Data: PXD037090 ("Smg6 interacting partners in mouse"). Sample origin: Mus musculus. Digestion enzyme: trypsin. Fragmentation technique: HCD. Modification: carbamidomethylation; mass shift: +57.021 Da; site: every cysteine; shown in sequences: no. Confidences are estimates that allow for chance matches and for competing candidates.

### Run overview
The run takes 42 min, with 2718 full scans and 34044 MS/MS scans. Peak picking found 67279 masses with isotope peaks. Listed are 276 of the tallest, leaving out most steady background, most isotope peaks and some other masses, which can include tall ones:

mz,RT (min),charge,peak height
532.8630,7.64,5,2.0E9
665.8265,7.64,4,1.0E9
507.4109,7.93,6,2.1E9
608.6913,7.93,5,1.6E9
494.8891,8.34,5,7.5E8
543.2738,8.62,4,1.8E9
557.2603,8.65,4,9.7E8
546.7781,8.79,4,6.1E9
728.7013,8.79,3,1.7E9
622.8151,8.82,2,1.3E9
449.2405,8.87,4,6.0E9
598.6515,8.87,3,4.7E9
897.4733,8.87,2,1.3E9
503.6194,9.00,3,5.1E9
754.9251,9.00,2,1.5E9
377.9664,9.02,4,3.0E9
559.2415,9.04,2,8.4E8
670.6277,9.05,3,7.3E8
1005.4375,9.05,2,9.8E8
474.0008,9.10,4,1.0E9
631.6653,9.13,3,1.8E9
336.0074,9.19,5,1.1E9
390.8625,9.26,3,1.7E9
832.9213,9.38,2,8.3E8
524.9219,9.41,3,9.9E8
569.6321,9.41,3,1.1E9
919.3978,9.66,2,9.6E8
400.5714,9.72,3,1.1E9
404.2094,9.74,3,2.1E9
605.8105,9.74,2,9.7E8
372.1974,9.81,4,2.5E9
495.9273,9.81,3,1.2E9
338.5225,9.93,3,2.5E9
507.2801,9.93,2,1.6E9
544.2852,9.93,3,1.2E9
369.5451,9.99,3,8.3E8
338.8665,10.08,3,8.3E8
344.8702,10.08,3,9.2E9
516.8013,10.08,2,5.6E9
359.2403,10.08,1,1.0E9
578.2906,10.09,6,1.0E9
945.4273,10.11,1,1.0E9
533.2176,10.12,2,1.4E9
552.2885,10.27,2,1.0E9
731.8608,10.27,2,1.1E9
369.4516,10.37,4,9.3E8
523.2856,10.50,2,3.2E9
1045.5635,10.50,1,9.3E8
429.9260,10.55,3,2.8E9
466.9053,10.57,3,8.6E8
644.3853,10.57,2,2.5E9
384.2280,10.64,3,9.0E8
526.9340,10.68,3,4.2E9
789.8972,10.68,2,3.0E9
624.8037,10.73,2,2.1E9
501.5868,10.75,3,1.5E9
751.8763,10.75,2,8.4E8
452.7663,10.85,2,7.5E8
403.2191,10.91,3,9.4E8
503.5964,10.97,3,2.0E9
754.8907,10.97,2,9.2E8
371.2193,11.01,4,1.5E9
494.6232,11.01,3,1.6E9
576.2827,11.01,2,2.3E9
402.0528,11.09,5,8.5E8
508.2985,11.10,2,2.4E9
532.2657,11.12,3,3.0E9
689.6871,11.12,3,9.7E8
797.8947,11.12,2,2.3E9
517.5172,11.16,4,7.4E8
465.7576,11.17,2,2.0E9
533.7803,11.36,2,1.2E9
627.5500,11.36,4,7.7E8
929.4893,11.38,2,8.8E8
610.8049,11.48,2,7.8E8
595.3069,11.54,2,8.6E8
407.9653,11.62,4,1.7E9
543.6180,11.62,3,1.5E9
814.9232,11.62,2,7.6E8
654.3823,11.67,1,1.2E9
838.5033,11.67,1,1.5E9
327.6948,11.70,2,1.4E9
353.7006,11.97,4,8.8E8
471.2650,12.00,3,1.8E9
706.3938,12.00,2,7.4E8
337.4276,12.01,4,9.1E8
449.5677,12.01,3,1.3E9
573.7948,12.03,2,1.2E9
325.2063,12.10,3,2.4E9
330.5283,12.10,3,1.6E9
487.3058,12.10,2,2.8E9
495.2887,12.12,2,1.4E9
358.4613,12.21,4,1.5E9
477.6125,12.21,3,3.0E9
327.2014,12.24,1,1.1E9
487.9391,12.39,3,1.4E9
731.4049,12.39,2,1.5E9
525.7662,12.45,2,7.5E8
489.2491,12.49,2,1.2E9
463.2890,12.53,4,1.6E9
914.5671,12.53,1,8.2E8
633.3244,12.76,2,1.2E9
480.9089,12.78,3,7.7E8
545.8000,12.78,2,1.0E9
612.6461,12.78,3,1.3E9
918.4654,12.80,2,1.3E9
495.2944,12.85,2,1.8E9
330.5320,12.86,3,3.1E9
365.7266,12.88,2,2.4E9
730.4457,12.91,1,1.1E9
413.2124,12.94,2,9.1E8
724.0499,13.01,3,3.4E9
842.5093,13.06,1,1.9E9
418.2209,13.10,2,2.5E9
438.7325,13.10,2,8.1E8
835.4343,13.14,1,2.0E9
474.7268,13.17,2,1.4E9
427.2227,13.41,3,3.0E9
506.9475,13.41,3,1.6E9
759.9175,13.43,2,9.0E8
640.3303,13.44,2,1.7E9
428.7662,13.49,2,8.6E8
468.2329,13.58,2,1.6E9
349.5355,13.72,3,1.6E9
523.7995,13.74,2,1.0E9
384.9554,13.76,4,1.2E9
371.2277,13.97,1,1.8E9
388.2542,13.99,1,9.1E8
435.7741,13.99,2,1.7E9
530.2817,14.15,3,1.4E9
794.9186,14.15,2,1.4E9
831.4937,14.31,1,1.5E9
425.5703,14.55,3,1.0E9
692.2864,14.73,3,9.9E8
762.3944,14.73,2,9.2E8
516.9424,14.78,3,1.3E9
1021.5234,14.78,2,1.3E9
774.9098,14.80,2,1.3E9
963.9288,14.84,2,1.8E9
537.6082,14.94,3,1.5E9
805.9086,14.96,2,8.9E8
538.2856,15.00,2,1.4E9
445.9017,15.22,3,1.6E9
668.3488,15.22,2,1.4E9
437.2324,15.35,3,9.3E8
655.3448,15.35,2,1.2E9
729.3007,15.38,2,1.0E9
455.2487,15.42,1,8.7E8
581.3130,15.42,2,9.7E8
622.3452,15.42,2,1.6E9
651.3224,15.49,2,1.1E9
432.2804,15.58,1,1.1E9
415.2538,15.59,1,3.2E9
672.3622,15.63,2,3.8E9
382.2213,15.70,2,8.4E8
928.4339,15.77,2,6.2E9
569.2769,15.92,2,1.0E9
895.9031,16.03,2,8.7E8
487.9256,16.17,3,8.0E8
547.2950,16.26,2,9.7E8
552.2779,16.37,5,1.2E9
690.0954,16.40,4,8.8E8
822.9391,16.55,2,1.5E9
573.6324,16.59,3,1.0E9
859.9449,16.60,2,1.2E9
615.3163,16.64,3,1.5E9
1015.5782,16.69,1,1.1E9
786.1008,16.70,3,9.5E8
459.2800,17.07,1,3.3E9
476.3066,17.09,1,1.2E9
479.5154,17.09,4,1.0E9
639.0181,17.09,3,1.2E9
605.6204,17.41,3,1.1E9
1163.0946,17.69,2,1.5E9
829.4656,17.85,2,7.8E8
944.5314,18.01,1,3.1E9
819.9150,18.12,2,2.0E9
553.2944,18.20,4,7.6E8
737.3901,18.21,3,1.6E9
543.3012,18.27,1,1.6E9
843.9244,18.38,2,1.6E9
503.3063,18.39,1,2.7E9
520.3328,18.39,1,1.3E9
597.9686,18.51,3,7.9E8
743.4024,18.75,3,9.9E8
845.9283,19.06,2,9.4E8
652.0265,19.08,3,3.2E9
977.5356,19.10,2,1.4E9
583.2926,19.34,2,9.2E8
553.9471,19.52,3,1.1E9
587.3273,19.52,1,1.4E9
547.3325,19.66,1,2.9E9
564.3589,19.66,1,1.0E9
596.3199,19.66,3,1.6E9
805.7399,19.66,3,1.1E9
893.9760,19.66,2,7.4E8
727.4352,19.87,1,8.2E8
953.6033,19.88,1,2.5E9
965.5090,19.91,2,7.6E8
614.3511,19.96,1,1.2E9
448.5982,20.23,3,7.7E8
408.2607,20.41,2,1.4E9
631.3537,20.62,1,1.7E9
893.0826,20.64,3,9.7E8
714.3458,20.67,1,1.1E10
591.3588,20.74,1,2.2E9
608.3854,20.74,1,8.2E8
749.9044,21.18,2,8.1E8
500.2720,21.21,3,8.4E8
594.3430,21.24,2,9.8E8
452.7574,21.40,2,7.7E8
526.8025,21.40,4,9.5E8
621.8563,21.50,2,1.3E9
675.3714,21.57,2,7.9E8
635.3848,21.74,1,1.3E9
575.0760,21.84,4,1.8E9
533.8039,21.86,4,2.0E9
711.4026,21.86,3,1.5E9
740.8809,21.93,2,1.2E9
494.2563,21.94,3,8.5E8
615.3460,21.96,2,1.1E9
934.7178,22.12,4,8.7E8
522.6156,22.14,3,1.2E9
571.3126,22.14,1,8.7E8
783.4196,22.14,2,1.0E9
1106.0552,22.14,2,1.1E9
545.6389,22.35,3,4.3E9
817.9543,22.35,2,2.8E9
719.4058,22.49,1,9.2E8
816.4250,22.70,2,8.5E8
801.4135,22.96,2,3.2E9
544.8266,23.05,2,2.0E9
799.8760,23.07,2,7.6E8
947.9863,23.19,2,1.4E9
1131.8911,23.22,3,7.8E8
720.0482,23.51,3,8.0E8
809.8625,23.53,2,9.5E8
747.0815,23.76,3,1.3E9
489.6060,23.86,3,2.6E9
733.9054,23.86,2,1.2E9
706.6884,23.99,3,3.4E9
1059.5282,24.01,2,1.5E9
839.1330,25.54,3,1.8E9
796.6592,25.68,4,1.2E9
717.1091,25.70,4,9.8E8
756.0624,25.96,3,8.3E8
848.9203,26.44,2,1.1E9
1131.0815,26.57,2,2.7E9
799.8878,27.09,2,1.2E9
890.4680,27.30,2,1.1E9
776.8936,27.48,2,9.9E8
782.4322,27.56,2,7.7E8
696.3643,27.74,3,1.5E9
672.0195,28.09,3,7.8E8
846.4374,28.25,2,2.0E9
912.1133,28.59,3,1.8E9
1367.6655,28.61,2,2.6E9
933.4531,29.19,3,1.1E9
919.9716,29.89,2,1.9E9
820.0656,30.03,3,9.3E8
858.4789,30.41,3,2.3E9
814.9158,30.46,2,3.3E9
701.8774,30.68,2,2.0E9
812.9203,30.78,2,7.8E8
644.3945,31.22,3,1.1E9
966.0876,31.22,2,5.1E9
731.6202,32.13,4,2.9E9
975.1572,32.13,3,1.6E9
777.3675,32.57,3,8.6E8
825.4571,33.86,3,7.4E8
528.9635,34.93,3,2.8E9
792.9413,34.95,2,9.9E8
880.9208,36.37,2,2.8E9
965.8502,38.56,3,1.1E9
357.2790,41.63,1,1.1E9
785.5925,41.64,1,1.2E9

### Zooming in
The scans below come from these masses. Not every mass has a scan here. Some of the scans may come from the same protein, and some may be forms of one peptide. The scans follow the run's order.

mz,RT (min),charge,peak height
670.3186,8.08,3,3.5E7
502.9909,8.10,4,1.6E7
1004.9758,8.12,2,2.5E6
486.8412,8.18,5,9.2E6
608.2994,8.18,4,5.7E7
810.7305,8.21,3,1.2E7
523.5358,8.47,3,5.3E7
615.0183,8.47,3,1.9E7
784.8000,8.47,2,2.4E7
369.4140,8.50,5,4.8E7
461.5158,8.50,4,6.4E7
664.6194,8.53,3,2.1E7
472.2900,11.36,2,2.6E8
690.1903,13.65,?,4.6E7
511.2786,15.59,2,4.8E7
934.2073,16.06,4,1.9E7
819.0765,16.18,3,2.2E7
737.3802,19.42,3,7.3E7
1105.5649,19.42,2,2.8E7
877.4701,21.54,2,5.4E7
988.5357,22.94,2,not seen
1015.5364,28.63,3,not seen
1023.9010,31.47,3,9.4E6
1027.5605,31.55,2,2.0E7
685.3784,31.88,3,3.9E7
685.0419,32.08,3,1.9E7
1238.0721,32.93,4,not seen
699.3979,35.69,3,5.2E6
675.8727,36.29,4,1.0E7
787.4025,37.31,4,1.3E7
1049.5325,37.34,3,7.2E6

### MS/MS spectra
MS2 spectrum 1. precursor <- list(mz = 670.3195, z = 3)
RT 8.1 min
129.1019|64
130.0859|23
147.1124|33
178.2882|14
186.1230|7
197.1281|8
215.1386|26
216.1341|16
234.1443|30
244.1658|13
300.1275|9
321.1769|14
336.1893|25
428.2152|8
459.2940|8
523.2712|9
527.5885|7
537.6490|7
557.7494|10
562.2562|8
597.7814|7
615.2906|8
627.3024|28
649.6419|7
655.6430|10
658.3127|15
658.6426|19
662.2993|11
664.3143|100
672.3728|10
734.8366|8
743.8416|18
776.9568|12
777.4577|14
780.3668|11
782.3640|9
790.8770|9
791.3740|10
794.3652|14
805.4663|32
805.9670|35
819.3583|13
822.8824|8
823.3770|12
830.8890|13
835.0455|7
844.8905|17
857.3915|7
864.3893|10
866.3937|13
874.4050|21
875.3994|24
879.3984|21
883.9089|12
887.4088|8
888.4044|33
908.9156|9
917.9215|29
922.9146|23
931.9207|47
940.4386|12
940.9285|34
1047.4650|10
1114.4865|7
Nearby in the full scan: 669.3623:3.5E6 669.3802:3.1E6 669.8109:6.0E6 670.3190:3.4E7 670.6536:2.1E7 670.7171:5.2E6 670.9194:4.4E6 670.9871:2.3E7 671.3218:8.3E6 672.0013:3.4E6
Assigned peaks:
ion	m/z
y1 +K	147.1124
y2 +S	234.1443
y3 +S	321.1769
y5 +TT	523.2712
y7 +QE	780.3668
y10^2+ +REE	597.7814
y11^2+ +E	662.2993
y13^2+ +TR	790.8770
y15^2+ +GE	883.9089
y16^3+ +L	627.3024
b10^2+	615.2906
b12^2+ +QE	743.8416
b13^2+ +T	794.3652
b14^2+ +T	844.8905
b15^2+ +S	888.4044
b16^2+ +S	931.9207
y1-18	129.1019
y1-17	130.0859
y2-18	216.1341
y13-17^2+	782.3640
y15-17^2+	875.3994
b12-18^2+	734.8366
b15-18^2+	879.3984
b16-18^2+	922.9146
a2	215.1386
precursor-18^3+	664.3143
y13^2+ isotope	791.3740
Possible peptides:
* ELGETREREEQETTSSK - near certain, 99%
Source protein: Nucleoprotein TPR (Tpr, F6ZDS4)

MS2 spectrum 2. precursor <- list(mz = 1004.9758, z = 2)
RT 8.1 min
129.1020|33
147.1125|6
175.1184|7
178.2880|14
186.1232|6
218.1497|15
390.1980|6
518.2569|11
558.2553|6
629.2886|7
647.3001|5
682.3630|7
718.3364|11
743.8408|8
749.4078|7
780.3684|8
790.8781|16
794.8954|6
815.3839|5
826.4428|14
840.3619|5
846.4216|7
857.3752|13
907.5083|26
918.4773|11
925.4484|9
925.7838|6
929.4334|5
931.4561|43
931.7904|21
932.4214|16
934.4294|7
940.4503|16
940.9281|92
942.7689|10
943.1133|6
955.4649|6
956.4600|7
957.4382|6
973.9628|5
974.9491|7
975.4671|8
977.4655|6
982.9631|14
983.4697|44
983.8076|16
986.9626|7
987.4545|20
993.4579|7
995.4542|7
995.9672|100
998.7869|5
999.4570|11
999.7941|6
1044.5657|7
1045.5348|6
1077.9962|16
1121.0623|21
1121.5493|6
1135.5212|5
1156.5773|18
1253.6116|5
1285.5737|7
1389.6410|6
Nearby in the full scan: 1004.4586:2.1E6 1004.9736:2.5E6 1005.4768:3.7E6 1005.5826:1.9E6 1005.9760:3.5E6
The same neutral mass as scan 1, in a different charge state and at about the same time. The peaks in common include that scan's b12^2+, y1, y7 and y13^2+.
Assigned peaks:
ion	m/z
y1 +K	147.1125
y7	780.3684
y13^2+	790.8781
y16^2+ +LGE	940.4503
b7	815.3839
b12^2+	743.8408
y1-18	129.1020
precursor-18^2+	995.9672
Possible peptides:
* ELGETREREEQETTSSK - very likely, 90%
Source protein: Nucleoprotein TPR (Tpr, F6ZDS4)

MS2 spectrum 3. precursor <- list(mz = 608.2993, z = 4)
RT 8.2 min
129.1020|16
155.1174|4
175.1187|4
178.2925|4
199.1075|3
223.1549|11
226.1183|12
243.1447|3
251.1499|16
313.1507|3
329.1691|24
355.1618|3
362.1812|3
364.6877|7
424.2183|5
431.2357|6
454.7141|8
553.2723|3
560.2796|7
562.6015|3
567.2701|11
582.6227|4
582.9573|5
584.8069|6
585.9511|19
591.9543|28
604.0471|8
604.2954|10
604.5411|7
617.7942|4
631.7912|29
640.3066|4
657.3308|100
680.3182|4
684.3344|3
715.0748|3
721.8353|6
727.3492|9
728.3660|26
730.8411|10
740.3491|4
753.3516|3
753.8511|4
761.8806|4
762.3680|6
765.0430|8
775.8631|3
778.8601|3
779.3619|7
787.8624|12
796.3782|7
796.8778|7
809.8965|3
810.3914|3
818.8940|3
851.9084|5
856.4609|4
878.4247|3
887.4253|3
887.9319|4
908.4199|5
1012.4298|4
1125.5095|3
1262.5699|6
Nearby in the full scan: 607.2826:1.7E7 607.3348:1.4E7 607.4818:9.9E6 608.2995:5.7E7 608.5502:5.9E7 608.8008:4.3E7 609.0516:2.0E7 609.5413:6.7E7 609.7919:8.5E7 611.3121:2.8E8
Assigned peaks:
ion	m/z
y1 +R	175.1187
y3 +QQ	431.2357
y4 +E	560.2796
y5 +P	657.3308
y5^2+	329.1691
y6 +A	728.3660
y6^2+	364.6877
y7 +K	856.4609
y10^2+ +PTN	584.8069
y13^2+ +PQE	761.8806
y17^3+	684.3344
y18^3+ +E	727.3492
y19^3+ +L	765.0430
b2 +HL	251.1499
b7	908.4199
b7^2+	454.7141
b9^2+ +PQ	567.2701
b10 +E	1262.5699
b10^2+	631.7912
b11^2+ +P	680.3182
b12^2+ +T	730.8411
b13^2+ +N	787.8624
b14^2+ +K	851.9084
b15^2+ +A	887.4253
b15^3+	591.9543
y5-17	640.3066
b3-18	362.1812
b12-18^2+	721.8353
b13-18^2+	778.8601
b15-18^2+	878.4247
a2	223.1549
precursor-17^4+	604.0471
internal-PT	199.1075
internal-PQ	226.1183
internal-NK	243.1447
internal-PTN	313.1507
internal-EPQ	355.1618
precursor-17^4+ isotope	604.2954
precursor-17^4+ 2nd isotope	604.5411
b15^2+ isotope	887.9319
Possible peptides:
* HLEQRDEPQEPTNKAPEQQR - near certain, 99%
Source protein: Nucleoprotein TPR (Tpr, F6ZDS4)

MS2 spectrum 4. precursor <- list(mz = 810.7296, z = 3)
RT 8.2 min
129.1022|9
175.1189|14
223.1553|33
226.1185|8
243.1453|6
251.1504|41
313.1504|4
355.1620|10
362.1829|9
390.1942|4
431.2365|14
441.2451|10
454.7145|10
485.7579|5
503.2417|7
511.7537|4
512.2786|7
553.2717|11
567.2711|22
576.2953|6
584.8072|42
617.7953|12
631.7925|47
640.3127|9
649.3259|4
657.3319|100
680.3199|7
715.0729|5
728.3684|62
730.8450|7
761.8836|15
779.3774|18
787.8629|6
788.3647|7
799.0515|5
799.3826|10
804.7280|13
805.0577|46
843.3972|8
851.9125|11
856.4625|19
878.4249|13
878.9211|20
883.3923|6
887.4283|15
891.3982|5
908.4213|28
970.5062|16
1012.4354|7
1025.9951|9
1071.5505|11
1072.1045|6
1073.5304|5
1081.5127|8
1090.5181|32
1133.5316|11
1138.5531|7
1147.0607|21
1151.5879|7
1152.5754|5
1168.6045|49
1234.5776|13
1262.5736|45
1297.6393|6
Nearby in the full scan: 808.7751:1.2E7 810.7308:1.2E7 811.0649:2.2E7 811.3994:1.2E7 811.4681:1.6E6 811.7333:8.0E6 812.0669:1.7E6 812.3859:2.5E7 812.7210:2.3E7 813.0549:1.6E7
The same neutral mass as scan 3, at another charge and at about the same time. Recurring here: that scan's b15^2+, y1, y3, y5, y6, y7, y10^2+ and y13^2+.
Assigned peaks:
ion	m/z
y1 +R	175.1189
y3 +QQ	431.2365
y5 +PE	657.3319
y6 +A	728.3684
y7 +K	856.4625
y8 +N	970.5062
y8^2+	485.7579
y9 +T	1071.5505
y10 +P	1168.6045
y10^2+	584.8072
y11 +E	1297.6393
y11^2+	649.3259
y13^2+ +PQ	761.8836
y17^2+	1025.9951
y18^2+ +E	1090.5181
y19^2+ +L	1147.0607
b2 +HL	251.1504
b6	779.3774
b6^2+	390.1942
b7 +E	908.4213
b7^2+	454.7145
b8^2+ +P	503.2417
b9 +Q	1133.5316
b9^2+	567.2711
b10 +E	1262.5736
b10^2+	631.7925
b11^2+ +P	680.3199
b12^2+ +T	730.8450
b13^2+ +N	787.8629
b14^2+ +K	851.9125
b15^2+ +A	887.4283
y10-17	1151.5879
y10-17^2+	576.2953
y18-18^2+	1081.5127
y19-17^2+	1138.5531
b3-18	362.1829
b7-17	891.3982
b14-17^2+	843.3972
b15-18^2+	878.4249
b15-17^2+	878.9211
a2	223.1553
a10	1234.5776
precursor-18^3+	804.7280
precursor-17^3+	805.0577
internal-PQ	226.1185
internal-NK	243.1453
internal-PTN	313.1504
internal-EPQ	355.1620
internal-PTNK	441.2451
internal-PTNKA	512.2786
b13^2+ isotope	788.3647
Possible peptides:
* HLEQRDEPQEPTNKAPEQQR - near certain, 99%
Source protein: Nucleoprotein TPR (Tpr, F6ZDS4)

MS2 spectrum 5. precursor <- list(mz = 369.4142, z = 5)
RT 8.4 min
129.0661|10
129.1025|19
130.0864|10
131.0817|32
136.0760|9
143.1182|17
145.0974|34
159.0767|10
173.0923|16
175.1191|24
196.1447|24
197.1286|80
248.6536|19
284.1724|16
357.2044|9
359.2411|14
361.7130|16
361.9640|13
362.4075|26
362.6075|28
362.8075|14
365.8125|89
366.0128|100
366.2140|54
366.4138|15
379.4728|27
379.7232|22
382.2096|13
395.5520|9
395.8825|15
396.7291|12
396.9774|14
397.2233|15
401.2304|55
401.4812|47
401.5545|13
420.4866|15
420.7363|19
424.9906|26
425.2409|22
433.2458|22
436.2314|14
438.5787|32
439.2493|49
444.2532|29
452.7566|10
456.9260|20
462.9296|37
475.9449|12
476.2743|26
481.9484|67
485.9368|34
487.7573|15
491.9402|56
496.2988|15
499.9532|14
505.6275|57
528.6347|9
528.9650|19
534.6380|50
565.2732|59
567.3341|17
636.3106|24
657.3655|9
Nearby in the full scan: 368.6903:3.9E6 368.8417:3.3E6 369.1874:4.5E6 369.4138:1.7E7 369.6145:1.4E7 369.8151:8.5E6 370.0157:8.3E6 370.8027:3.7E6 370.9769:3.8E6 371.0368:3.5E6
Assigned peaks:
ion	m/z
y6^2+	357.2044
y11^3+	444.2532
y12^3+ +L	481.9484
y13^3+ +A	505.6275
y14^3+ +S	534.6380
b8^2+	439.2493
y1-18	129.1025
y1-17	130.0864
y11-17^2+	657.3655
b4-18	382.2096
precursor-18^5+	365.8125
precursor-17^5+	366.0128
precursor-17^5+ isotope	366.2140
precursor-17^5+ 2nd isotope	366.4138
Possible peptides:
* QLSALHRAPRPTRPDK - very likely, 90%
Source protein: Large ribosomal subunit protein eL15 (Rpl15, Q9CZM2)

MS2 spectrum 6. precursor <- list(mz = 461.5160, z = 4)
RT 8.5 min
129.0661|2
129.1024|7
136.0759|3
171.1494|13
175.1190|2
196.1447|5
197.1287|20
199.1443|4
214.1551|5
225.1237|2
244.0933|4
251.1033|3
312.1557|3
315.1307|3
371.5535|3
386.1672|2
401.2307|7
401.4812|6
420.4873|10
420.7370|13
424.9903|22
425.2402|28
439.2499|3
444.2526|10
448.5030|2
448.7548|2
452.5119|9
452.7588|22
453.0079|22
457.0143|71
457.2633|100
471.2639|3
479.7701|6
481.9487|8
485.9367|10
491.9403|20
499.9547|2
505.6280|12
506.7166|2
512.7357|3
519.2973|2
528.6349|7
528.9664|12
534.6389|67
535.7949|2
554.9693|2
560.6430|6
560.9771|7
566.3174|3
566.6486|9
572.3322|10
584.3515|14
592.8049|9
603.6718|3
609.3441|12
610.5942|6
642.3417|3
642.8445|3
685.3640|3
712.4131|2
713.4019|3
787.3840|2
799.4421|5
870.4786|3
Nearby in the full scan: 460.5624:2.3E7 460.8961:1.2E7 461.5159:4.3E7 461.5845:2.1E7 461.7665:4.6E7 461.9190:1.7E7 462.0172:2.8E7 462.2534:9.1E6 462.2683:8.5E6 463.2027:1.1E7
Same neutral mass as scan 5, at another charge and at about the same time. Shared peaks include that scan's b8^2+, y11^3+, y12^3+, y13^3+ and y14^3+.
Assigned peaks:
ion	m/z
y6	713.4019
y9^2+ +APR	519.2973
y11^3+ +HR	444.2526
y12^3+ +L	481.9487
y13^3+ +A	505.6280
y14^3+ +S	534.6389
y14^4+	401.2307
y15^3+ +L	572.3322
b8^2+	439.2499
b15^3+	566.3174
y1-18	129.1024
b2-17	225.1237
b3-17	312.1557
a2	214.1551
precursor-18^4+	457.0143
precursor-17^4+	457.2633
y14^4+ isotope	401.4812
Possible peptides:
* QLSALHRAPRPTRPDK - near certain, 98%
Source protein: Large ribosomal subunit protein eL15 (Rpl15, Q9CZM2)

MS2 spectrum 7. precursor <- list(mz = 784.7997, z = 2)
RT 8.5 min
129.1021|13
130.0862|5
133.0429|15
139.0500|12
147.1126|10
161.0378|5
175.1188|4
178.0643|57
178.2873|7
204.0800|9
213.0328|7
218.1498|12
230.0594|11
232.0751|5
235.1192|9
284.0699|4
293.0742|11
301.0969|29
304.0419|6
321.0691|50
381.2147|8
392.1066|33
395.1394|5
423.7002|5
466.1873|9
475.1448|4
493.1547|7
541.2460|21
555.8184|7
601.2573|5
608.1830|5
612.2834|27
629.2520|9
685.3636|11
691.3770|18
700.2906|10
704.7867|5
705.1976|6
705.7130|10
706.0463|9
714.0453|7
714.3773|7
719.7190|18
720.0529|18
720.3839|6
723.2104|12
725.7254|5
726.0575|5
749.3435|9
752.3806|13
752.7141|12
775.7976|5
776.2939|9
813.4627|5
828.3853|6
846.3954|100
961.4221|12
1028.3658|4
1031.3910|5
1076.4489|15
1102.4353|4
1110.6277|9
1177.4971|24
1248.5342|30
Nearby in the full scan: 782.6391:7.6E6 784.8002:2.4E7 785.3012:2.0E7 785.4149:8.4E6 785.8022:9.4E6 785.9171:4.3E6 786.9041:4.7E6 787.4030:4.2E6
Assigned peaks:
ion	m/z
y1 +K	147.1126
y10	1248.5342
y11^2+ +C	704.7867
b2 +CC	321.0691
y1-18	129.1021
y1-17	130.0862
a1	133.0429
a2	293.0742
precursor-18^2+	775.7976
precursor-17^2+	776.2939
Possible peptides:
* CCRDQGEEEEEK - very likely, 90%
Source protein: Sodium-dependent phosphate transport protein 2B (Slc34a2, Q9DBP0)

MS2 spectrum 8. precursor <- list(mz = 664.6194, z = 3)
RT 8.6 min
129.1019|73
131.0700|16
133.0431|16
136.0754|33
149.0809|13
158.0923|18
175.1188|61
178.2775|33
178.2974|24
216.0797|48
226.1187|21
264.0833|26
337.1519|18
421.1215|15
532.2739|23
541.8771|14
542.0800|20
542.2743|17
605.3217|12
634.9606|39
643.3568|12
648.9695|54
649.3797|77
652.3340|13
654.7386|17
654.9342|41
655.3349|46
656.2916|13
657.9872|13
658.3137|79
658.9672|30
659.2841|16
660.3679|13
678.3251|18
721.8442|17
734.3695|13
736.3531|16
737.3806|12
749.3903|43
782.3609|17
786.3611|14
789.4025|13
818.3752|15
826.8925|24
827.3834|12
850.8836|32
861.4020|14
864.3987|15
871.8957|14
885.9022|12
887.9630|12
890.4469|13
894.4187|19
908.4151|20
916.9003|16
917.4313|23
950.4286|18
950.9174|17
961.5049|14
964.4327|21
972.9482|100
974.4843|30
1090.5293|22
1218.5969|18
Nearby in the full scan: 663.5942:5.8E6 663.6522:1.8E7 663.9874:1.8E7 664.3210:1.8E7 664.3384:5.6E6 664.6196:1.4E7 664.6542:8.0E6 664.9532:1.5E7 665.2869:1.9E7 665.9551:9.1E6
Assigned peaks:
ion	m/z
y1 +R	175.1188
y4 +EVE	532.2739
y5 +K	660.3679
y6 +E	789.4025
y7 +T	890.4469
y8 +A	961.5049
y9 +E	1090.5293
y10 +Q	1218.5969
y11^2+ +H	678.3251
y12^2+ +S	721.8442
y13^2+ +E	786.3611
y14^2+ +E	850.8836
b3 +CME	421.1215
y1-17	158.0923
a1	133.0431
a2	264.0833
Possible peptides:
* CMEESHQEATEKEVER - near certain, 99%
Source protein: Non-structural maintenance of chromosomes element 4 (Nsmce4a, G3XA30)

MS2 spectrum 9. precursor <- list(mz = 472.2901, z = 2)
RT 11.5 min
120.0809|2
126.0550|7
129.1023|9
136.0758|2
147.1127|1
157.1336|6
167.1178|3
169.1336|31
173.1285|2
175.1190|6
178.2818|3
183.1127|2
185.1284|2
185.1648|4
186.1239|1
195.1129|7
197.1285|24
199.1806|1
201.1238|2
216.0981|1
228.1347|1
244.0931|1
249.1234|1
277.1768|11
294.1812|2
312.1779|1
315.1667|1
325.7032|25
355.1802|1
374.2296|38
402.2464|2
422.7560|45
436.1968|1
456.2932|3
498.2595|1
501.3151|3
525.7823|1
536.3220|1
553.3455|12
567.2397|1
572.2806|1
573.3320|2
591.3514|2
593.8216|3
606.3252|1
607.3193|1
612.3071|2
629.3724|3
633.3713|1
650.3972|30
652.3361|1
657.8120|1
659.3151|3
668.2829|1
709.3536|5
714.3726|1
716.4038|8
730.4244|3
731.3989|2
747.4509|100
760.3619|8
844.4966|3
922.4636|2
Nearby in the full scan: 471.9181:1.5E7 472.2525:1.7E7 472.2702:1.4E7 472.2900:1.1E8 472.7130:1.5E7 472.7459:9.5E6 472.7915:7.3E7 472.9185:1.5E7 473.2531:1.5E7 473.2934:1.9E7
Assigned peaks: no assignments
Possible peptides: unidentified

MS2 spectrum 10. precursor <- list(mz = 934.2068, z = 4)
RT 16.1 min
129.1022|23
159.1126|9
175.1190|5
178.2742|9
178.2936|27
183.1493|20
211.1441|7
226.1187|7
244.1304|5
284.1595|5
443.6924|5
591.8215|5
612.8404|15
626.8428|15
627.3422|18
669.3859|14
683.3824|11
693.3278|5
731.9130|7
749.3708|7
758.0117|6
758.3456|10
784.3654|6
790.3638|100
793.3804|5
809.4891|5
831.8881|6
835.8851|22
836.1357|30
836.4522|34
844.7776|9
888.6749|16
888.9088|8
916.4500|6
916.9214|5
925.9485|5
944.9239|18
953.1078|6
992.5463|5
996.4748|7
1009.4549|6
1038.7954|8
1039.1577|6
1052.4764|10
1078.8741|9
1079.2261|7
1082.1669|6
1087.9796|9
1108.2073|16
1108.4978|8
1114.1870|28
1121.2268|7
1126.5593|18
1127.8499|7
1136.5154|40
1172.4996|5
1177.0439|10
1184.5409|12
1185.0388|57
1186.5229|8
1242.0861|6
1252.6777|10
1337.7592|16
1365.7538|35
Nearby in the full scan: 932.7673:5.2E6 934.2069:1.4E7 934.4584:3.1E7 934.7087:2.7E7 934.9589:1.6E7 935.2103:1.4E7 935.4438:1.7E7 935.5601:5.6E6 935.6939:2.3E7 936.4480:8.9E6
Assigned peaks:
ion	m/z
y1 +R	175.1190
y17^2+	749.3708
y21^2+	944.9239
y23^2+ +SQ	1052.4764
y24^2+ +A	1087.9796
y25^2+ +P	1136.5154
y25^3+	758.0117
y26^2+ +P	1185.0388
y26^3+	790.3638
y37^3+	1126.5593
b13	1252.6777
b13^2+	626.8428
b14 +L	1365.7538
b14^2+	683.3824
b15^2+ +P	731.9130
y18-17^2+	784.3654
a14	1337.7592
internal-LP-28	183.1493
internal-LP	211.1441
internal-DK	244.1304
b13^2+ isotope	627.3422
y25^3+ isotope	758.3456
Possible peptides:
* (+42.01)-ADKGSGGSRLPLALPPASQGCSSGGSGSSAGGSGNPRPPR - toss-up, 60%
Source protein: Hsp70-binding protein 1 (Hspbp1, Q99P31), if the peptide is right

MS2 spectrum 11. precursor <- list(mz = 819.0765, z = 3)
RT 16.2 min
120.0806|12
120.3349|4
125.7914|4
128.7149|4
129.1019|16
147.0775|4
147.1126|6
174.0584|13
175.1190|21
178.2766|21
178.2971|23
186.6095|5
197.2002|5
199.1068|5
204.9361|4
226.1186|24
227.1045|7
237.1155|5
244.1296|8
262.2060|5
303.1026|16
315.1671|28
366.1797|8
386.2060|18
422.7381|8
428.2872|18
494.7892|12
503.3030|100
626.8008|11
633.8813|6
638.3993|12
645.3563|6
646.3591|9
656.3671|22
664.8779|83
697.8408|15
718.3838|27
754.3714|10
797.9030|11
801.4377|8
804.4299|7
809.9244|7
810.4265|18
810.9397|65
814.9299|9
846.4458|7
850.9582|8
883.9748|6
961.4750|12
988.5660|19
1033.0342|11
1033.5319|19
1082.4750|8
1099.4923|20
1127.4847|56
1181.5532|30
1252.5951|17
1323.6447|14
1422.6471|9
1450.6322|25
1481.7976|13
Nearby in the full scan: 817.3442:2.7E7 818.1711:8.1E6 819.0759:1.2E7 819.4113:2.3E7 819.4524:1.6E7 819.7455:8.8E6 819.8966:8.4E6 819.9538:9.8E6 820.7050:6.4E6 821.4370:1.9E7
Assigned peaks:
ion	m/z
y1 +R	175.1190
y6	638.3993
y10^2+	503.3030
y13^2+ +PPE	664.8779
y17^2+	814.9299
y22^3+	718.3838
b1 +(+42.01)-M	174.0584
b2 +E	303.1026
b11	1127.4847
b14 +PPE	1450.6322
y10-17	988.5660
y10-17^2+	494.7892
y13-17^2+	656.3671
y21-17^2+	1033.0342
a11	1099.4923
y21-17^2+ isotope	1033.5319
Possible peptides:
* (+42.01)-MEAPERAGGGEPPEPGGRPVLGPR - very likely, 90%
Source protein: Proteasome activator complex subunit 4 (Psme4, Q5SSW2)

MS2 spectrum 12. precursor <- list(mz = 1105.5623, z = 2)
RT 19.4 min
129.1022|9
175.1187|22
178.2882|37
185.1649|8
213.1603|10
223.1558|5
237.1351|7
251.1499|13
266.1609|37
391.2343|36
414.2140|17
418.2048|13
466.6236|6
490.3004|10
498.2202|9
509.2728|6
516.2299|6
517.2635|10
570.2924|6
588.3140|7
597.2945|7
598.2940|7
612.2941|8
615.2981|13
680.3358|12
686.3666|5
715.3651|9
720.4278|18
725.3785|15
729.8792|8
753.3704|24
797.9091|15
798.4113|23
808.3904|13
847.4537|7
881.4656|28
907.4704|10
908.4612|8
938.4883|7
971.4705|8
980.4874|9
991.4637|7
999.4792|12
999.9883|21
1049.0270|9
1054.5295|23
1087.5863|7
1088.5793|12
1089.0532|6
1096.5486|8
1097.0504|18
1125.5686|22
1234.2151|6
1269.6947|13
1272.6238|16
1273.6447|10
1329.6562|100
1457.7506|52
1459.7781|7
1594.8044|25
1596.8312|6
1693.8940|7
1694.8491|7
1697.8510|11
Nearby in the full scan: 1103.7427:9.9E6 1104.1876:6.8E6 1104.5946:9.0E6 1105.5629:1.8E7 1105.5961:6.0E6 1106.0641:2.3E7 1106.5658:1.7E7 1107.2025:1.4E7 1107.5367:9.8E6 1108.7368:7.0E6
Assigned peaks:
ion	m/z
y1 +R	175.1187
y3 +NE	418.2048
y5 +YV	680.3358
y6 +Q	808.3904
y7 +V	907.4704
y8 +F	1054.5295
y9 +A	1125.5686
y10 +F	1272.6238
y11 +G	1329.6562
y12 +K	1457.7506
y13 +H	1594.8044
y13^2+	797.9091
y14 +V	1693.8940
y17^2+ +GCS	999.4792
y18^2+ +V	1049.0270
b2 +IV	213.1603
b7	753.3704
b8 +K	881.4656
b9 +G	938.4883
b6-18	598.2940
b11-17^2+	570.2924
a2	185.1649
a7	725.3785
precursor-18^2+	1096.5486
precursor-17^2+	1097.0504
internal-VH	237.1351
internal-HK	266.1609
y13^2+ isotope	798.4113
y17^2+ isotope	999.9883
Possible peptides:
* IVGCSVHKGFAFVQYVNER - near certain, 99%
Source protein: Heterogeneous nuclear ribonucleoproteins C1/C2 (Hnrnpc, Q9Z204)

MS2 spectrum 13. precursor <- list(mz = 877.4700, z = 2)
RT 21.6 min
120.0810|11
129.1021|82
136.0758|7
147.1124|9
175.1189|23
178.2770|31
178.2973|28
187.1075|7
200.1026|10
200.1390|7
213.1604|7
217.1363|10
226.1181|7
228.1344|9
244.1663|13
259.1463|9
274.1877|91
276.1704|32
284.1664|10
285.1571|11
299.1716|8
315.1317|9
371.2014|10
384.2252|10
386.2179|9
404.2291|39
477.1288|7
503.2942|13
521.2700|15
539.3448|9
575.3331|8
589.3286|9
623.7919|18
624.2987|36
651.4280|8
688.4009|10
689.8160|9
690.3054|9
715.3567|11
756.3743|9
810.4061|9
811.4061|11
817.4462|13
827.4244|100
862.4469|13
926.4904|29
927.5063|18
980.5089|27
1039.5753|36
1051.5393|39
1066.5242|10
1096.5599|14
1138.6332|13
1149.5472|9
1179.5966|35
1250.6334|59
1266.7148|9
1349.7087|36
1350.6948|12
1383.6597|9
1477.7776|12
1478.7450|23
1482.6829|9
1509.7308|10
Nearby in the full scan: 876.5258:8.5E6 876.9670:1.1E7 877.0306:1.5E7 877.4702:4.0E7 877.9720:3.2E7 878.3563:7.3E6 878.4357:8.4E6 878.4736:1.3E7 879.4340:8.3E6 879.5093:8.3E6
Assigned peaks:
ion	m/z
y1 +R	175.1189
y7	827.4244
y8 +V	926.4904
y9 +I	1039.5753
y10 +V	1138.6332
y11 +Q	1266.7148
b7	715.3567
b9 +IV	927.5063
y7-17	810.4061
b8-17	811.4061
internal-GEQ	315.1317
Possible peptides:
* TSLGEQVIVPPSELER - very likely, 90%
Source protein: Protein arginine N-methyltransferase 7 (Prmt7, Q922X9)
Probable second peptide in the scan: FKQVAQAYEVLSDVR/2 at m/z 876.97, with y2 274.1877, b2 276.1704, b3 404.2291, b4 503.2942, y5 589.3286, y6 688.4009, y9 1051.5393, y10 1179.5966, y11 1250.6334, y12 1349.7087

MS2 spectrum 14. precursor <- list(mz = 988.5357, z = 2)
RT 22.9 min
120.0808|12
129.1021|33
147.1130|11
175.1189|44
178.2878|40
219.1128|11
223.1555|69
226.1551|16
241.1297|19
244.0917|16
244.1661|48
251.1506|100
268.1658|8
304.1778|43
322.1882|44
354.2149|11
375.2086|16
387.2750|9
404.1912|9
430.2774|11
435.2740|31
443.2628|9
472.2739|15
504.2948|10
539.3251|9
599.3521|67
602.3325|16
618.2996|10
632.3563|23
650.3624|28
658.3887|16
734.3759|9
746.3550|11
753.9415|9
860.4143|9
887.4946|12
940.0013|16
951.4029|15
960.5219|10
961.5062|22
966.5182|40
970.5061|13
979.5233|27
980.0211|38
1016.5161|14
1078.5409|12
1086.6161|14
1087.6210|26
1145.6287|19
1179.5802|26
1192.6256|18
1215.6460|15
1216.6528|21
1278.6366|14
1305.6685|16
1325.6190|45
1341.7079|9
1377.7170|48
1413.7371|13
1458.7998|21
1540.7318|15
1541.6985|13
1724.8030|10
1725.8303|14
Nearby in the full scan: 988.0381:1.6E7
Assigned peaks:
ion	m/z
y1 +R	175.1189
y3 +LV	387.2750
y9	1016.5161
y10 +Y	1179.5802
y11 +V	1278.6366
y12 +V	1377.7170
b5	599.3521
b10	1145.6287
b2-17	241.1297
b3-17	354.2149
b8-17^2+	472.2739
b11-17	1215.6460
precursor-18^2+	979.5233
precursor-17^2+	980.0211
b11-17 isotope	1216.6528
Possible peptides:
* TRIIDVVYNASNNELVR - very likely, 90%
Source protein: Small ribosomal subunit protein eS8 (Rps8, P62242)

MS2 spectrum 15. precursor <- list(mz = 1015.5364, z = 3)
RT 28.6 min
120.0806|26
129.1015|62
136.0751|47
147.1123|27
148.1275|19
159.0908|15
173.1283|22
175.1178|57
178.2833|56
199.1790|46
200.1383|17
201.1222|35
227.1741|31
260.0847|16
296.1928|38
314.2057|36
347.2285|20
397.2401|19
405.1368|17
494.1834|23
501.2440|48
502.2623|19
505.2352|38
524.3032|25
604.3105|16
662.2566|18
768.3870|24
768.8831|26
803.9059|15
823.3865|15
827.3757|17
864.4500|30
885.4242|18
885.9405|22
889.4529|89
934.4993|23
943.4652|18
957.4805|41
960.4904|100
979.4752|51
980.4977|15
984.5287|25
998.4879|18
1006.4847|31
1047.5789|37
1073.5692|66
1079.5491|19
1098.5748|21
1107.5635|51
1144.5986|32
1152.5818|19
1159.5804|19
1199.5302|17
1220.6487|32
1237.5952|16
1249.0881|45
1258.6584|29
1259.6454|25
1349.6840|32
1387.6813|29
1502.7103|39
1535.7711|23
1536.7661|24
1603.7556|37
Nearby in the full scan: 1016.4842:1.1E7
Assigned peaks:
ion	m/z
y1 +K	147.1123
y4 +PPC	501.2440
y8	943.4652
y18^2+	998.4879
b2 +LL	227.1741
b8	934.4993
b9 +L	1047.5789
b9^2+	524.3032
y1-18	129.1015
a2	199.1790
Imm-F	120.0806
Possible peptides:
* LLRLDGHELPPPISFDVEAPTMLPPCK selected as M+2 - toss-up, 60%
Source protein: Nuclear RNA export factor 1 (Nxf1, Q99JX7), if the peptide is right

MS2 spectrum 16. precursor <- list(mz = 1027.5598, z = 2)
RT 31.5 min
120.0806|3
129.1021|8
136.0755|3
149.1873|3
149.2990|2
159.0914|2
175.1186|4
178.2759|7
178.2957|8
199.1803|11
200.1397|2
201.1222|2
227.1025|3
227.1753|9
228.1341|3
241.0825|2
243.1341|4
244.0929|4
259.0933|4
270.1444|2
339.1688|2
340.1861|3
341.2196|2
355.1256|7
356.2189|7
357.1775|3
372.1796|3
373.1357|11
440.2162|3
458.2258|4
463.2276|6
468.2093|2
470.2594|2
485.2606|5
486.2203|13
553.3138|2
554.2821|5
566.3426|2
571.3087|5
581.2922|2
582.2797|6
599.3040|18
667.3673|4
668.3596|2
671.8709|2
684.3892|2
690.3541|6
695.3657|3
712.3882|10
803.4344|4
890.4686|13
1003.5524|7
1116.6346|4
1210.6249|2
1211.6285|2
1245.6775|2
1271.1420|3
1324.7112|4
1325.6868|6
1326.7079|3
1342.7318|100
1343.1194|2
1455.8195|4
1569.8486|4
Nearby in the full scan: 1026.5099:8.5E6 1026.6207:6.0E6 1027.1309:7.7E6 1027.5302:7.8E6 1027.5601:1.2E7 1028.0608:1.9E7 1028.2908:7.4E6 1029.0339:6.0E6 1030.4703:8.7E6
Assigned peaks:
ion	m/z
y1 +R	175.1186
y4 +SSN	463.2276
y6 +NL	690.3541
y7 +L	803.4344
y8 +S	890.4686
y9 +L	1003.5524
y10 +L	1116.6346
y11 +E	1245.6775
y12 +P	1342.7318
y12^2+	671.8709
y13 +I	1455.8195
y14 +N	1569.8486
b2 +II	227.1753
b3 +E	356.2189
b4 +E	485.2606
b5 +N	599.3040
b6 +I	712.3882
y12-18	1324.7112
b5-18	581.2922
b5-17	582.2797
b6-17	695.3657
a2	199.1803
a5	571.3087
a6	684.3892
internal-NI-28	200.1397
internal-LS	201.1222
internal-PE	227.1025
internal-NI	228.1341
internal-EE-18	241.0825
internal-IE	243.1341
internal-EN	244.0929
internal-EE	259.0933
internal-ENI-18	339.1688
internal-IPE	340.1861
internal-LNL	341.2196
internal-EEN-18	355.1256
internal-ENI	357.1775
internal-IEE	372.1796
internal-EEN	373.1357
internal-IEEN	486.2203
Possible peptides:
* IIEENIPELLSLNLSSNR - near certain, 99%
Source protein: Nuclear RNA export factor 1 (Nxf1, Q99JX7)

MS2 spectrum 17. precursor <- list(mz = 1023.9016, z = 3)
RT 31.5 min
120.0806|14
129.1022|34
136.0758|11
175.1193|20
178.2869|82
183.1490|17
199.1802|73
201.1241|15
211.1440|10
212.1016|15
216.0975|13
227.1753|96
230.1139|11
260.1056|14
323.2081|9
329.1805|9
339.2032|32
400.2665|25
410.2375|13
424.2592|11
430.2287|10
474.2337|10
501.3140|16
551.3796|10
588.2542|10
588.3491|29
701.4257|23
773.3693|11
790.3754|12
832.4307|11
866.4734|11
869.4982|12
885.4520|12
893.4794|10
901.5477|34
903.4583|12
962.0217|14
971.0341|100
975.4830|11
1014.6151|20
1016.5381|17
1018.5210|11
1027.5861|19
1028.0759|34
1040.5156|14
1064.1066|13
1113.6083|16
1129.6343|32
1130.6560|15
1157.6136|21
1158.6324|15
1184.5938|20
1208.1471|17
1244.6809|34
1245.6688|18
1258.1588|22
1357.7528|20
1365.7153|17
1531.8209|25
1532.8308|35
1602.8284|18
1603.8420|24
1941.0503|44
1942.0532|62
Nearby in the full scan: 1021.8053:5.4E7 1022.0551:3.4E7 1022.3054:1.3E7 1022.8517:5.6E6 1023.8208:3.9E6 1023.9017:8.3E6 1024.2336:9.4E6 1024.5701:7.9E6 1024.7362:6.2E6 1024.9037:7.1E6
Assigned peaks:
ion	m/z
y1 +R	175.1193
y3 +PK	400.2665
y4 +T	501.3140
y5 +S	588.3491
y6 +L	701.4257
y8 +SL	901.5477
y9 +I	1014.6151
y11 +DD	1244.6809
y12 +L	1357.7528
y14 +SS	1531.8209
y18^2+	971.0341
y19^2+ +I	1027.5861
y24^2+	1258.1588
y26^2+ +SQ	1365.7153
b2 +IL	227.1753
b10	1016.5381
b11 +I	1129.6343
b19	1941.0503
y18-18^2+	962.0217
a2	199.1802
internal-IP-28	183.1490
internal-LS	201.1241
internal-IP	211.1440
internal-QT-18	212.1016
internal-SQ	216.0975
internal-QT	230.1139
internal-GMA	260.1056
internal-LSQ	329.1805
internal-PLQ	339.2032
internal-PLQA	410.2375
internal-LSQT	430.2287
y14 isotope	1532.8308
b19 isotope	1942.0532
Possible peptides:
* ILLSQTTGMAIPLQASSLDDISLLSTPKR - near certain, 99%
Source protein: Nucleoprotein TPR (Tpr, F6ZDS4)

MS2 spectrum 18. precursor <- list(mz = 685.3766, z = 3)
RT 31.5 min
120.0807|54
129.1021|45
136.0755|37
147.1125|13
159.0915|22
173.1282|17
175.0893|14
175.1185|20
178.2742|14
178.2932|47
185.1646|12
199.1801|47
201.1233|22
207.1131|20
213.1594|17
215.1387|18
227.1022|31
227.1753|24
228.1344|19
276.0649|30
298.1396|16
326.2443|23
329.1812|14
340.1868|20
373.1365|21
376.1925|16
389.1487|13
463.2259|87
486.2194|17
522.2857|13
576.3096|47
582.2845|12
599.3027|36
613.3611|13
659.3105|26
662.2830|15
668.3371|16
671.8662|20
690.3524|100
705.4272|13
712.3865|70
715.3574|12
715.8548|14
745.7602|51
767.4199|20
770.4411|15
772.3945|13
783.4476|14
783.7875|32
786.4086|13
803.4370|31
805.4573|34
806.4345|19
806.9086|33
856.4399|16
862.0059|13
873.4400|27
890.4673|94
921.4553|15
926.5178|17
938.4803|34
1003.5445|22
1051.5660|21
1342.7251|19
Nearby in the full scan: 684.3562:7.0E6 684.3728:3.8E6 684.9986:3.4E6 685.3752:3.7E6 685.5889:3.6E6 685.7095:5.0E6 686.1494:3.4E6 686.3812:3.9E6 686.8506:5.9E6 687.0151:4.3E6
Same neutral mass as scan 16, at another charge and at about the same time. Recurring here: scan 16's y1, y4, y6, y7, y8, y9, y12 and y12^2+.
Assigned peaks:
ion	m/z
y1 +R	175.1185
y3 +SN	376.1925
y4 +S	463.2259
y5 +L	576.3096
y6 +N	690.3524
y7 +L	803.4370
y8 +S	890.4673
y9 +L	1003.5445
y12 +PEL	1342.7251
y12^2+	671.8662
b2 +II	227.1753
b5 +EEN	599.3027
b6 +I	712.3865
b8 +PE	938.4803
b9 +L	1051.5660
y7-17	786.4086
y8-17	873.4400
b8-17	921.4553
a2	199.1801
internal-LS-28	173.1282
internal-LS	201.1233
internal-PE	227.1022
internal-NI	228.1344
internal-IPE	340.1868
internal-EEN	373.1365
internal-IEEN	486.2194
Possible peptides:
* IIEENIPELLSLNLSSNR - near certain, 99%
Source protein: Nuclear RNA export factor 1 (Nxf1, Q99JX7)

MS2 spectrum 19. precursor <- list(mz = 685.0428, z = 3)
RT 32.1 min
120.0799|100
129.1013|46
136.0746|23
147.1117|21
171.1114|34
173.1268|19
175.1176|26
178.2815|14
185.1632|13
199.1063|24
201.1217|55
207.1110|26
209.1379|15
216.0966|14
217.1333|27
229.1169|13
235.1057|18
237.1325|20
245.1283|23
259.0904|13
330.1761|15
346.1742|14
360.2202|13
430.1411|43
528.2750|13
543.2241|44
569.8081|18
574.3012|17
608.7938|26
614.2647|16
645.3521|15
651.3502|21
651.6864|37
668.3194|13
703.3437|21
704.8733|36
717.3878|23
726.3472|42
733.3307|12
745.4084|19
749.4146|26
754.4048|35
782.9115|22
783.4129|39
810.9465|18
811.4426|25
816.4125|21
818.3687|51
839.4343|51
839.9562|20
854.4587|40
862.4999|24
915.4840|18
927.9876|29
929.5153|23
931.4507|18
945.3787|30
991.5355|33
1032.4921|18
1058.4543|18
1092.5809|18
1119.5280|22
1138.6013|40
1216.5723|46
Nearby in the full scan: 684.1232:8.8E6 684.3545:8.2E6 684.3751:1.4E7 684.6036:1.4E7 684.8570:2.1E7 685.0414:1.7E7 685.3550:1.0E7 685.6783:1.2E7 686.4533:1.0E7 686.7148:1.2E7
Assigned peaks:
ion	m/z
y1 +K	147.1117
y3 +NV	360.2202
y6 +NFK	749.4146
y7 +L	862.4999
y8 +E	991.5355
y9 +F	1138.6013
y9^2+	569.8081
y12^2+ +GNV	704.8733
y13^2+ +V	754.4048
y14^2+ +L	810.9465
y15^2+ +S	854.4587
y16^2+ +F	927.9876
y17^3+ +P	651.3502
b2 +TP	199.1063
b3 +F	346.1742
b6 +SLV	645.3521
b8 +GN	816.4125
b9 +V	915.4840
y1-18	129.1013
y13-18^2+	745.4084
b5-18	528.2750
a2	171.1114
Imm-F	120.0799
y17^3+ isotope	651.6864
y14^2+ isotope	811.4426
Possible peptides:
* TPFSLVGNVFELNFKNVK - near certain, 99%
Source protein: Dolichyl-diphosphooligosaccharide--protein glycosyltransferase subunit 2 (Rpn2, Q9DBG6)

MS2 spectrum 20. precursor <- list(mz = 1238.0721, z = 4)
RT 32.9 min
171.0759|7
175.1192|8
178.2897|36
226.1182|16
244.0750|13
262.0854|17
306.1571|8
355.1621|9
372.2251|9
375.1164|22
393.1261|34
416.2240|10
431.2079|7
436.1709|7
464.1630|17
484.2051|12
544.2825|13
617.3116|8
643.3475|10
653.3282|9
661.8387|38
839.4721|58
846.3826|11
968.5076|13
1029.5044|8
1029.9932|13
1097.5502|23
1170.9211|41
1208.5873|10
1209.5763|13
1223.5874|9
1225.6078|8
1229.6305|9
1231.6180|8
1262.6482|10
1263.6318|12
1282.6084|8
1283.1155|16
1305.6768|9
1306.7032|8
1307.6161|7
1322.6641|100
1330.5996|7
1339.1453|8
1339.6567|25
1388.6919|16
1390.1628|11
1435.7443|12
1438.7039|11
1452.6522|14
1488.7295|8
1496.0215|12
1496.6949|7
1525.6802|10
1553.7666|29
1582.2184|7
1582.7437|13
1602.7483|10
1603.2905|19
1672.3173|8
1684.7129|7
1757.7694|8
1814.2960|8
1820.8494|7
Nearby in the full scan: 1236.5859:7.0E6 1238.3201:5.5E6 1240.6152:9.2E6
Assigned peaks:
ion	m/z
y1 +R	175.1192
y4 +GSP	416.2240
y5 +Q	544.2825
y6 +V	643.3475
y8 +PV	839.4721
y9 +E	968.5076
y10 +E	1097.5502
y11 +Q	1225.6078
y12 +P	1322.6641
y12^2+	661.8387
y13 +L	1435.7443
b2 +CT	262.0854
b3 +M	393.1261
b4 +A	464.1630
y11-17	1208.5873
y12-17^2+	653.3282
b2-18	244.0750
b3-18	375.1164
internal-PQ	226.1182
internal-PQE	355.1621
internal-PFW	431.2079
internal-PQEE	484.2051
Possible peptides:
* CTMAPFWAQTDPQELQWRDHWMQCVYFLPQEEPVVQGSPR selected as M+1 - likely, 65%
* CTMAPFWAQTDPQELQWRDHWMQ(+0.98)CVYFLPQEEPVVQGSPR - long shot, 5%
* CTMAPFWAQTDPQ(+0.98)ELQWRDHWMQCVYFLPQEEPVVQGSPR - long shot, 5%
* CTMAPFWAQTDPQELQ(+0.98)WRDHWMQCVYFLPQEEPVVQGSPR - long shot, 5%
Source protein: Protein arginine N-methyltransferase 7 (Prmt7, Q922X9)

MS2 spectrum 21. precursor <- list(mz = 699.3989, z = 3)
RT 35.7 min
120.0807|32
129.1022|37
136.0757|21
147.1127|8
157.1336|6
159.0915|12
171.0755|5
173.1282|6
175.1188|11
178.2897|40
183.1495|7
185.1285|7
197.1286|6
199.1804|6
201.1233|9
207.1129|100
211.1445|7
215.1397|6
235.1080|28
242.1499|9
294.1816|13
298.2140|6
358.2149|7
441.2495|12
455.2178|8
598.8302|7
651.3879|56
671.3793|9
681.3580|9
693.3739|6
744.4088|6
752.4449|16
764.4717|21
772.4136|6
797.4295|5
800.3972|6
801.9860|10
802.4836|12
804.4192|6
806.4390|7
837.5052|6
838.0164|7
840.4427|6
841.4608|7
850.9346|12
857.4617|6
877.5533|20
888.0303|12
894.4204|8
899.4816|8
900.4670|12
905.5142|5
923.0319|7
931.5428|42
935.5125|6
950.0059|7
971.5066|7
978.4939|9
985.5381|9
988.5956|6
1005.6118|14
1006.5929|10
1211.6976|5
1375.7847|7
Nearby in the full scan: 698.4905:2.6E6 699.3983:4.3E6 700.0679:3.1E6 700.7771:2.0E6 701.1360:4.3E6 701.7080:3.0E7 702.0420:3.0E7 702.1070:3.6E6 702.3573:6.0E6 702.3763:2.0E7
Assigned peaks:
ion	m/z
y1 +K	147.1127
y2 +F	294.1816
y3 +F	441.2495
y5 +PL	651.3879
y6 +L	764.4717
y7 +L	877.5533
y8 +Q	1005.6118
y12^2+	752.4449
y13^2+ +V	801.9860
y14^2+ +A	837.5052
y15^2+ +T	888.0303
y16^2+ +S	931.5428
b2 +SF	235.1080
b9	978.4939
y1-18	129.1022
y8-17	988.5956
y16-17^2+	923.0319
a2	207.1129
internal-LP-28	183.1495
internal-LP	211.1445
internal-QL	242.1499
internal-PLF	358.2149
Imm-F	120.0807
y13^2+ isotope	802.4836
Possible peptides:
* SFSTAVKEQLQLLPLFFK - near certain, 99%
Source protein: Proteasome activator complex subunit 4 (Psme4, Q5SSW2)

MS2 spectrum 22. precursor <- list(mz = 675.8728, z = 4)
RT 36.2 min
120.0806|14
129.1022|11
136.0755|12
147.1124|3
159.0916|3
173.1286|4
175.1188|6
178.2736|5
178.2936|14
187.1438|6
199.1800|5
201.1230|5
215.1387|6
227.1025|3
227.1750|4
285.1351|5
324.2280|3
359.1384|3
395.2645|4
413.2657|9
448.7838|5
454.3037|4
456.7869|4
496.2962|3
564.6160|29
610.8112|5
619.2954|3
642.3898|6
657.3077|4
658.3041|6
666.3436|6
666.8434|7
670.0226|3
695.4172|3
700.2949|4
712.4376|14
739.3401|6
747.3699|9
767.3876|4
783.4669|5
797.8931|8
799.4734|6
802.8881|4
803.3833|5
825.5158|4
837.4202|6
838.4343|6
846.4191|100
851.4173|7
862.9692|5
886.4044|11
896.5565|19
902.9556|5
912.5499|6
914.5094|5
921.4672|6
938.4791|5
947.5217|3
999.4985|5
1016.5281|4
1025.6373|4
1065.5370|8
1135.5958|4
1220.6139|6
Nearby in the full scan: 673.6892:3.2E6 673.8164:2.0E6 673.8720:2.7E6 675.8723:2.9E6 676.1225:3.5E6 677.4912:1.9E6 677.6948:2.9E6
Assigned peaks:
ion	m/z
y1 +R	175.1188
y6	846.4191
y8 +GI	1016.5281
y10 +GF	1220.6139
y10^2+	610.8112
y12^2+ +CI	747.3699
y13^2+ +T	797.8931
y14^3+ +P	564.6160
y15^2+ +I	902.9556
y16^2+ +A	938.4791
b6	712.4376
b7 +L	825.5158
b8 +A	896.5565
y8-17	999.4985
y14-18^2+	837.4202
b6-17	695.4172
internal-LL-28	199.1800
internal-LL	227.1750
internal-LLP	324.2280
internal-PTC	359.1384
internal-PLLA	395.2645
Imm-F	120.0806
Imm-Y	136.0755
Possible peptides:
* QFLLPLLAIPTCIGFGIHQDKYR - very likely, 90%
Source protein: Serine/threonine-protein kinase VRK3 (Vrk3, Q8K3G5)

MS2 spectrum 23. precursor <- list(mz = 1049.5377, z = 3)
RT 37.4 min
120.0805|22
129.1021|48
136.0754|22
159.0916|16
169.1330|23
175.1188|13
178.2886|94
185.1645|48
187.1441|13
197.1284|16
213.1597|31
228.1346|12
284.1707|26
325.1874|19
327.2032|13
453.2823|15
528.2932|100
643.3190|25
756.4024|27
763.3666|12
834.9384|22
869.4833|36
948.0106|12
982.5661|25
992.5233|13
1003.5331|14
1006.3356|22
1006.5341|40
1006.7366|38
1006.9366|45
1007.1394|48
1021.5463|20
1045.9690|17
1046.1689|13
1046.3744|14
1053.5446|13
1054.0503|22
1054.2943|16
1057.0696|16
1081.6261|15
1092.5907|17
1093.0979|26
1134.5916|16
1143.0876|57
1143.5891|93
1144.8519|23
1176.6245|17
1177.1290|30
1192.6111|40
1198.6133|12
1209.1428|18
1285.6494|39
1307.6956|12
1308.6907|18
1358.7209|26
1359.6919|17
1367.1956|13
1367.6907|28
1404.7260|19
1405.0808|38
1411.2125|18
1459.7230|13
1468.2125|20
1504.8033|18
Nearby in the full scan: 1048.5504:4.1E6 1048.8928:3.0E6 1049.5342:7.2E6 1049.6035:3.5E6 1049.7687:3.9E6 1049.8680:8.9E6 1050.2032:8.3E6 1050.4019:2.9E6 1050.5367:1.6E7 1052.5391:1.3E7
Assigned peaks:
ion	m/z
y2 +HK	284.1707
y4 +PF	528.2932
y5 +D	643.3190
y6 +I	756.4024
y7 +L	869.4833
y8 +I	982.5661
y9 +V	1081.6261
y12 +FFE	1504.8033
y16^2+	992.5233
y19^2+ +GED	1143.0876
y20^2+ +V	1192.6111
y21^2+ +W	1285.6494
y22^2+ +Y	1367.1956
b2 +VL	213.1597
b3 +N	327.2032
b6 +SYW	763.3666
y1-18	129.1021
a2	185.1645
Imm-F	120.0805
Imm-Y	136.0754
Imm-W	159.0916
y19^2+ isotope	1143.5891
y22^2+ isotope	1367.6907
Possible peptides:
* VLNSYWVGEDSTYKFFEVILIDPFHK - near certain, 99%
Source protein: Large ribosomal subunit protein eL15 (Rpl15, Q9CZM2)

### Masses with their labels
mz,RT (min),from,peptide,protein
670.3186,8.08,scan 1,ELGETREREEQETTSSK,Tpr
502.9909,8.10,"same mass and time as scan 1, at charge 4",ELGETREREEQETTSSK,Tpr
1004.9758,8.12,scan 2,ELGETREREEQETTSSK,Tpr
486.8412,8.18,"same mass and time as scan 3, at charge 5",HLEQRDEPQEPTNKAPEQQR,Tpr
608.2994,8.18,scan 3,HLEQRDEPQEPTNKAPEQQR,Tpr
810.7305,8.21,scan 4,HLEQRDEPQEPTNKAPEQQR,Tpr
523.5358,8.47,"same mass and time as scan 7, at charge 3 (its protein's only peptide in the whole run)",CCRDQGEEEEEK,Slc34a2 (rests on one peptide)
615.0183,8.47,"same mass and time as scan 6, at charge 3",QLSALHRAPRPTRPDK,Rpl15
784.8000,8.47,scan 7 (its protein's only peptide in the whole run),CCRDQGEEEEEK,Slc34a2 (rests on one peptide)
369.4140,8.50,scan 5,QLSALHRAPRPTRPDK,Rpl15
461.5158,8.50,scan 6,QLSALHRAPRPTRPDK,Rpl15
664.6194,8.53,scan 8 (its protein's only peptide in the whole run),CMEESHQEATEKEVER,Nsmce4a (rests on one peptide)
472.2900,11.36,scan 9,unassigned,-
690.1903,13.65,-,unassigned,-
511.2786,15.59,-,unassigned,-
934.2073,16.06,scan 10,(+42.01)-ADKGSGGSRLPLALPPASQGCSSGGSGSSAGGSGNPRPPR (uncertain),"Hspbp1, if the peptide is right"
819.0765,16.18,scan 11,(+42.01)-MEAPERAGGGEPPEPGGRPVLGPR,Psme4
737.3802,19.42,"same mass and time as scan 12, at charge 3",IVGCSVHKGFAFVQYVNER,Hnrnpc
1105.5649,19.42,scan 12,IVGCSVHKGFAFVQYVNER,Hnrnpc
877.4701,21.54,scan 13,TSLGEQVIVPPSELER,Prmt7
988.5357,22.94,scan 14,TRIIDVVYNASNNELVR,Rps8
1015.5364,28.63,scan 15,LLRLDGHELPPPISFDVEAPTMLPPCK selected as M+2 (uncertain),"Nxf1, if the peptide is right"
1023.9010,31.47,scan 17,ILLSQTTGMAIPLQASSLDDISLLSTPKR,Tpr
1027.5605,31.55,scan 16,IIEENIPELLSLNLSSNR,Nxf1
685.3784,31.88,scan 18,IIEENIPELLSLNLSSNR,Nxf1
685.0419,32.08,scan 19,TPFSLVGNVFELNFKNVK,Rpn2
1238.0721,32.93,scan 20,CTMAPFWAQTDPQELQWRDHWMQCVYFLPQEEPVVQGSPR selected as M+1 (uncertain),Prmt7
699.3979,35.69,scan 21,SFSTAVKEQLQLLPLFFK,Psme4
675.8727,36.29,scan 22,QFLLPLLAIPTCIGFGIHQDKYR,Vrk3
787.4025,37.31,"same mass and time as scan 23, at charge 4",VLNSYWVGEDSTYKFFEVILIDPFHK,Rpl15
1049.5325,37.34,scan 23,VLNSYWVGEDSTYKFFEVILIDPFHK,Rpl15

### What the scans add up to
- Scans 1, 2, 3, 4 and 17: 3 peptides of Nucleoprotein TPR (Tpr, F6ZDS4). These scans cover residues 633-649, 690-718 and 1694-1713 of its 2431 residues.
- Scans 5, 6 and 23: 2 peptides of Large ribosomal subunit protein eL15 (Rpl15, Q9CZM2). These scans cover residues 32-47 and 115-140 of its 204 residues.
- Scans 11 and 21: 2 peptides of Proteasome activator complex subunit 4 (Psme4, Q5SSW2). These scans cover residues 1-24 and 1588-1605 of its 1843 residues.
- Scans 13 and 20: 2 peptides of Protein arginine N-methyltransferase 7 (Prmt7, Q922X9). These scans cover residues 203-218 and 294-333 of its 692 residues.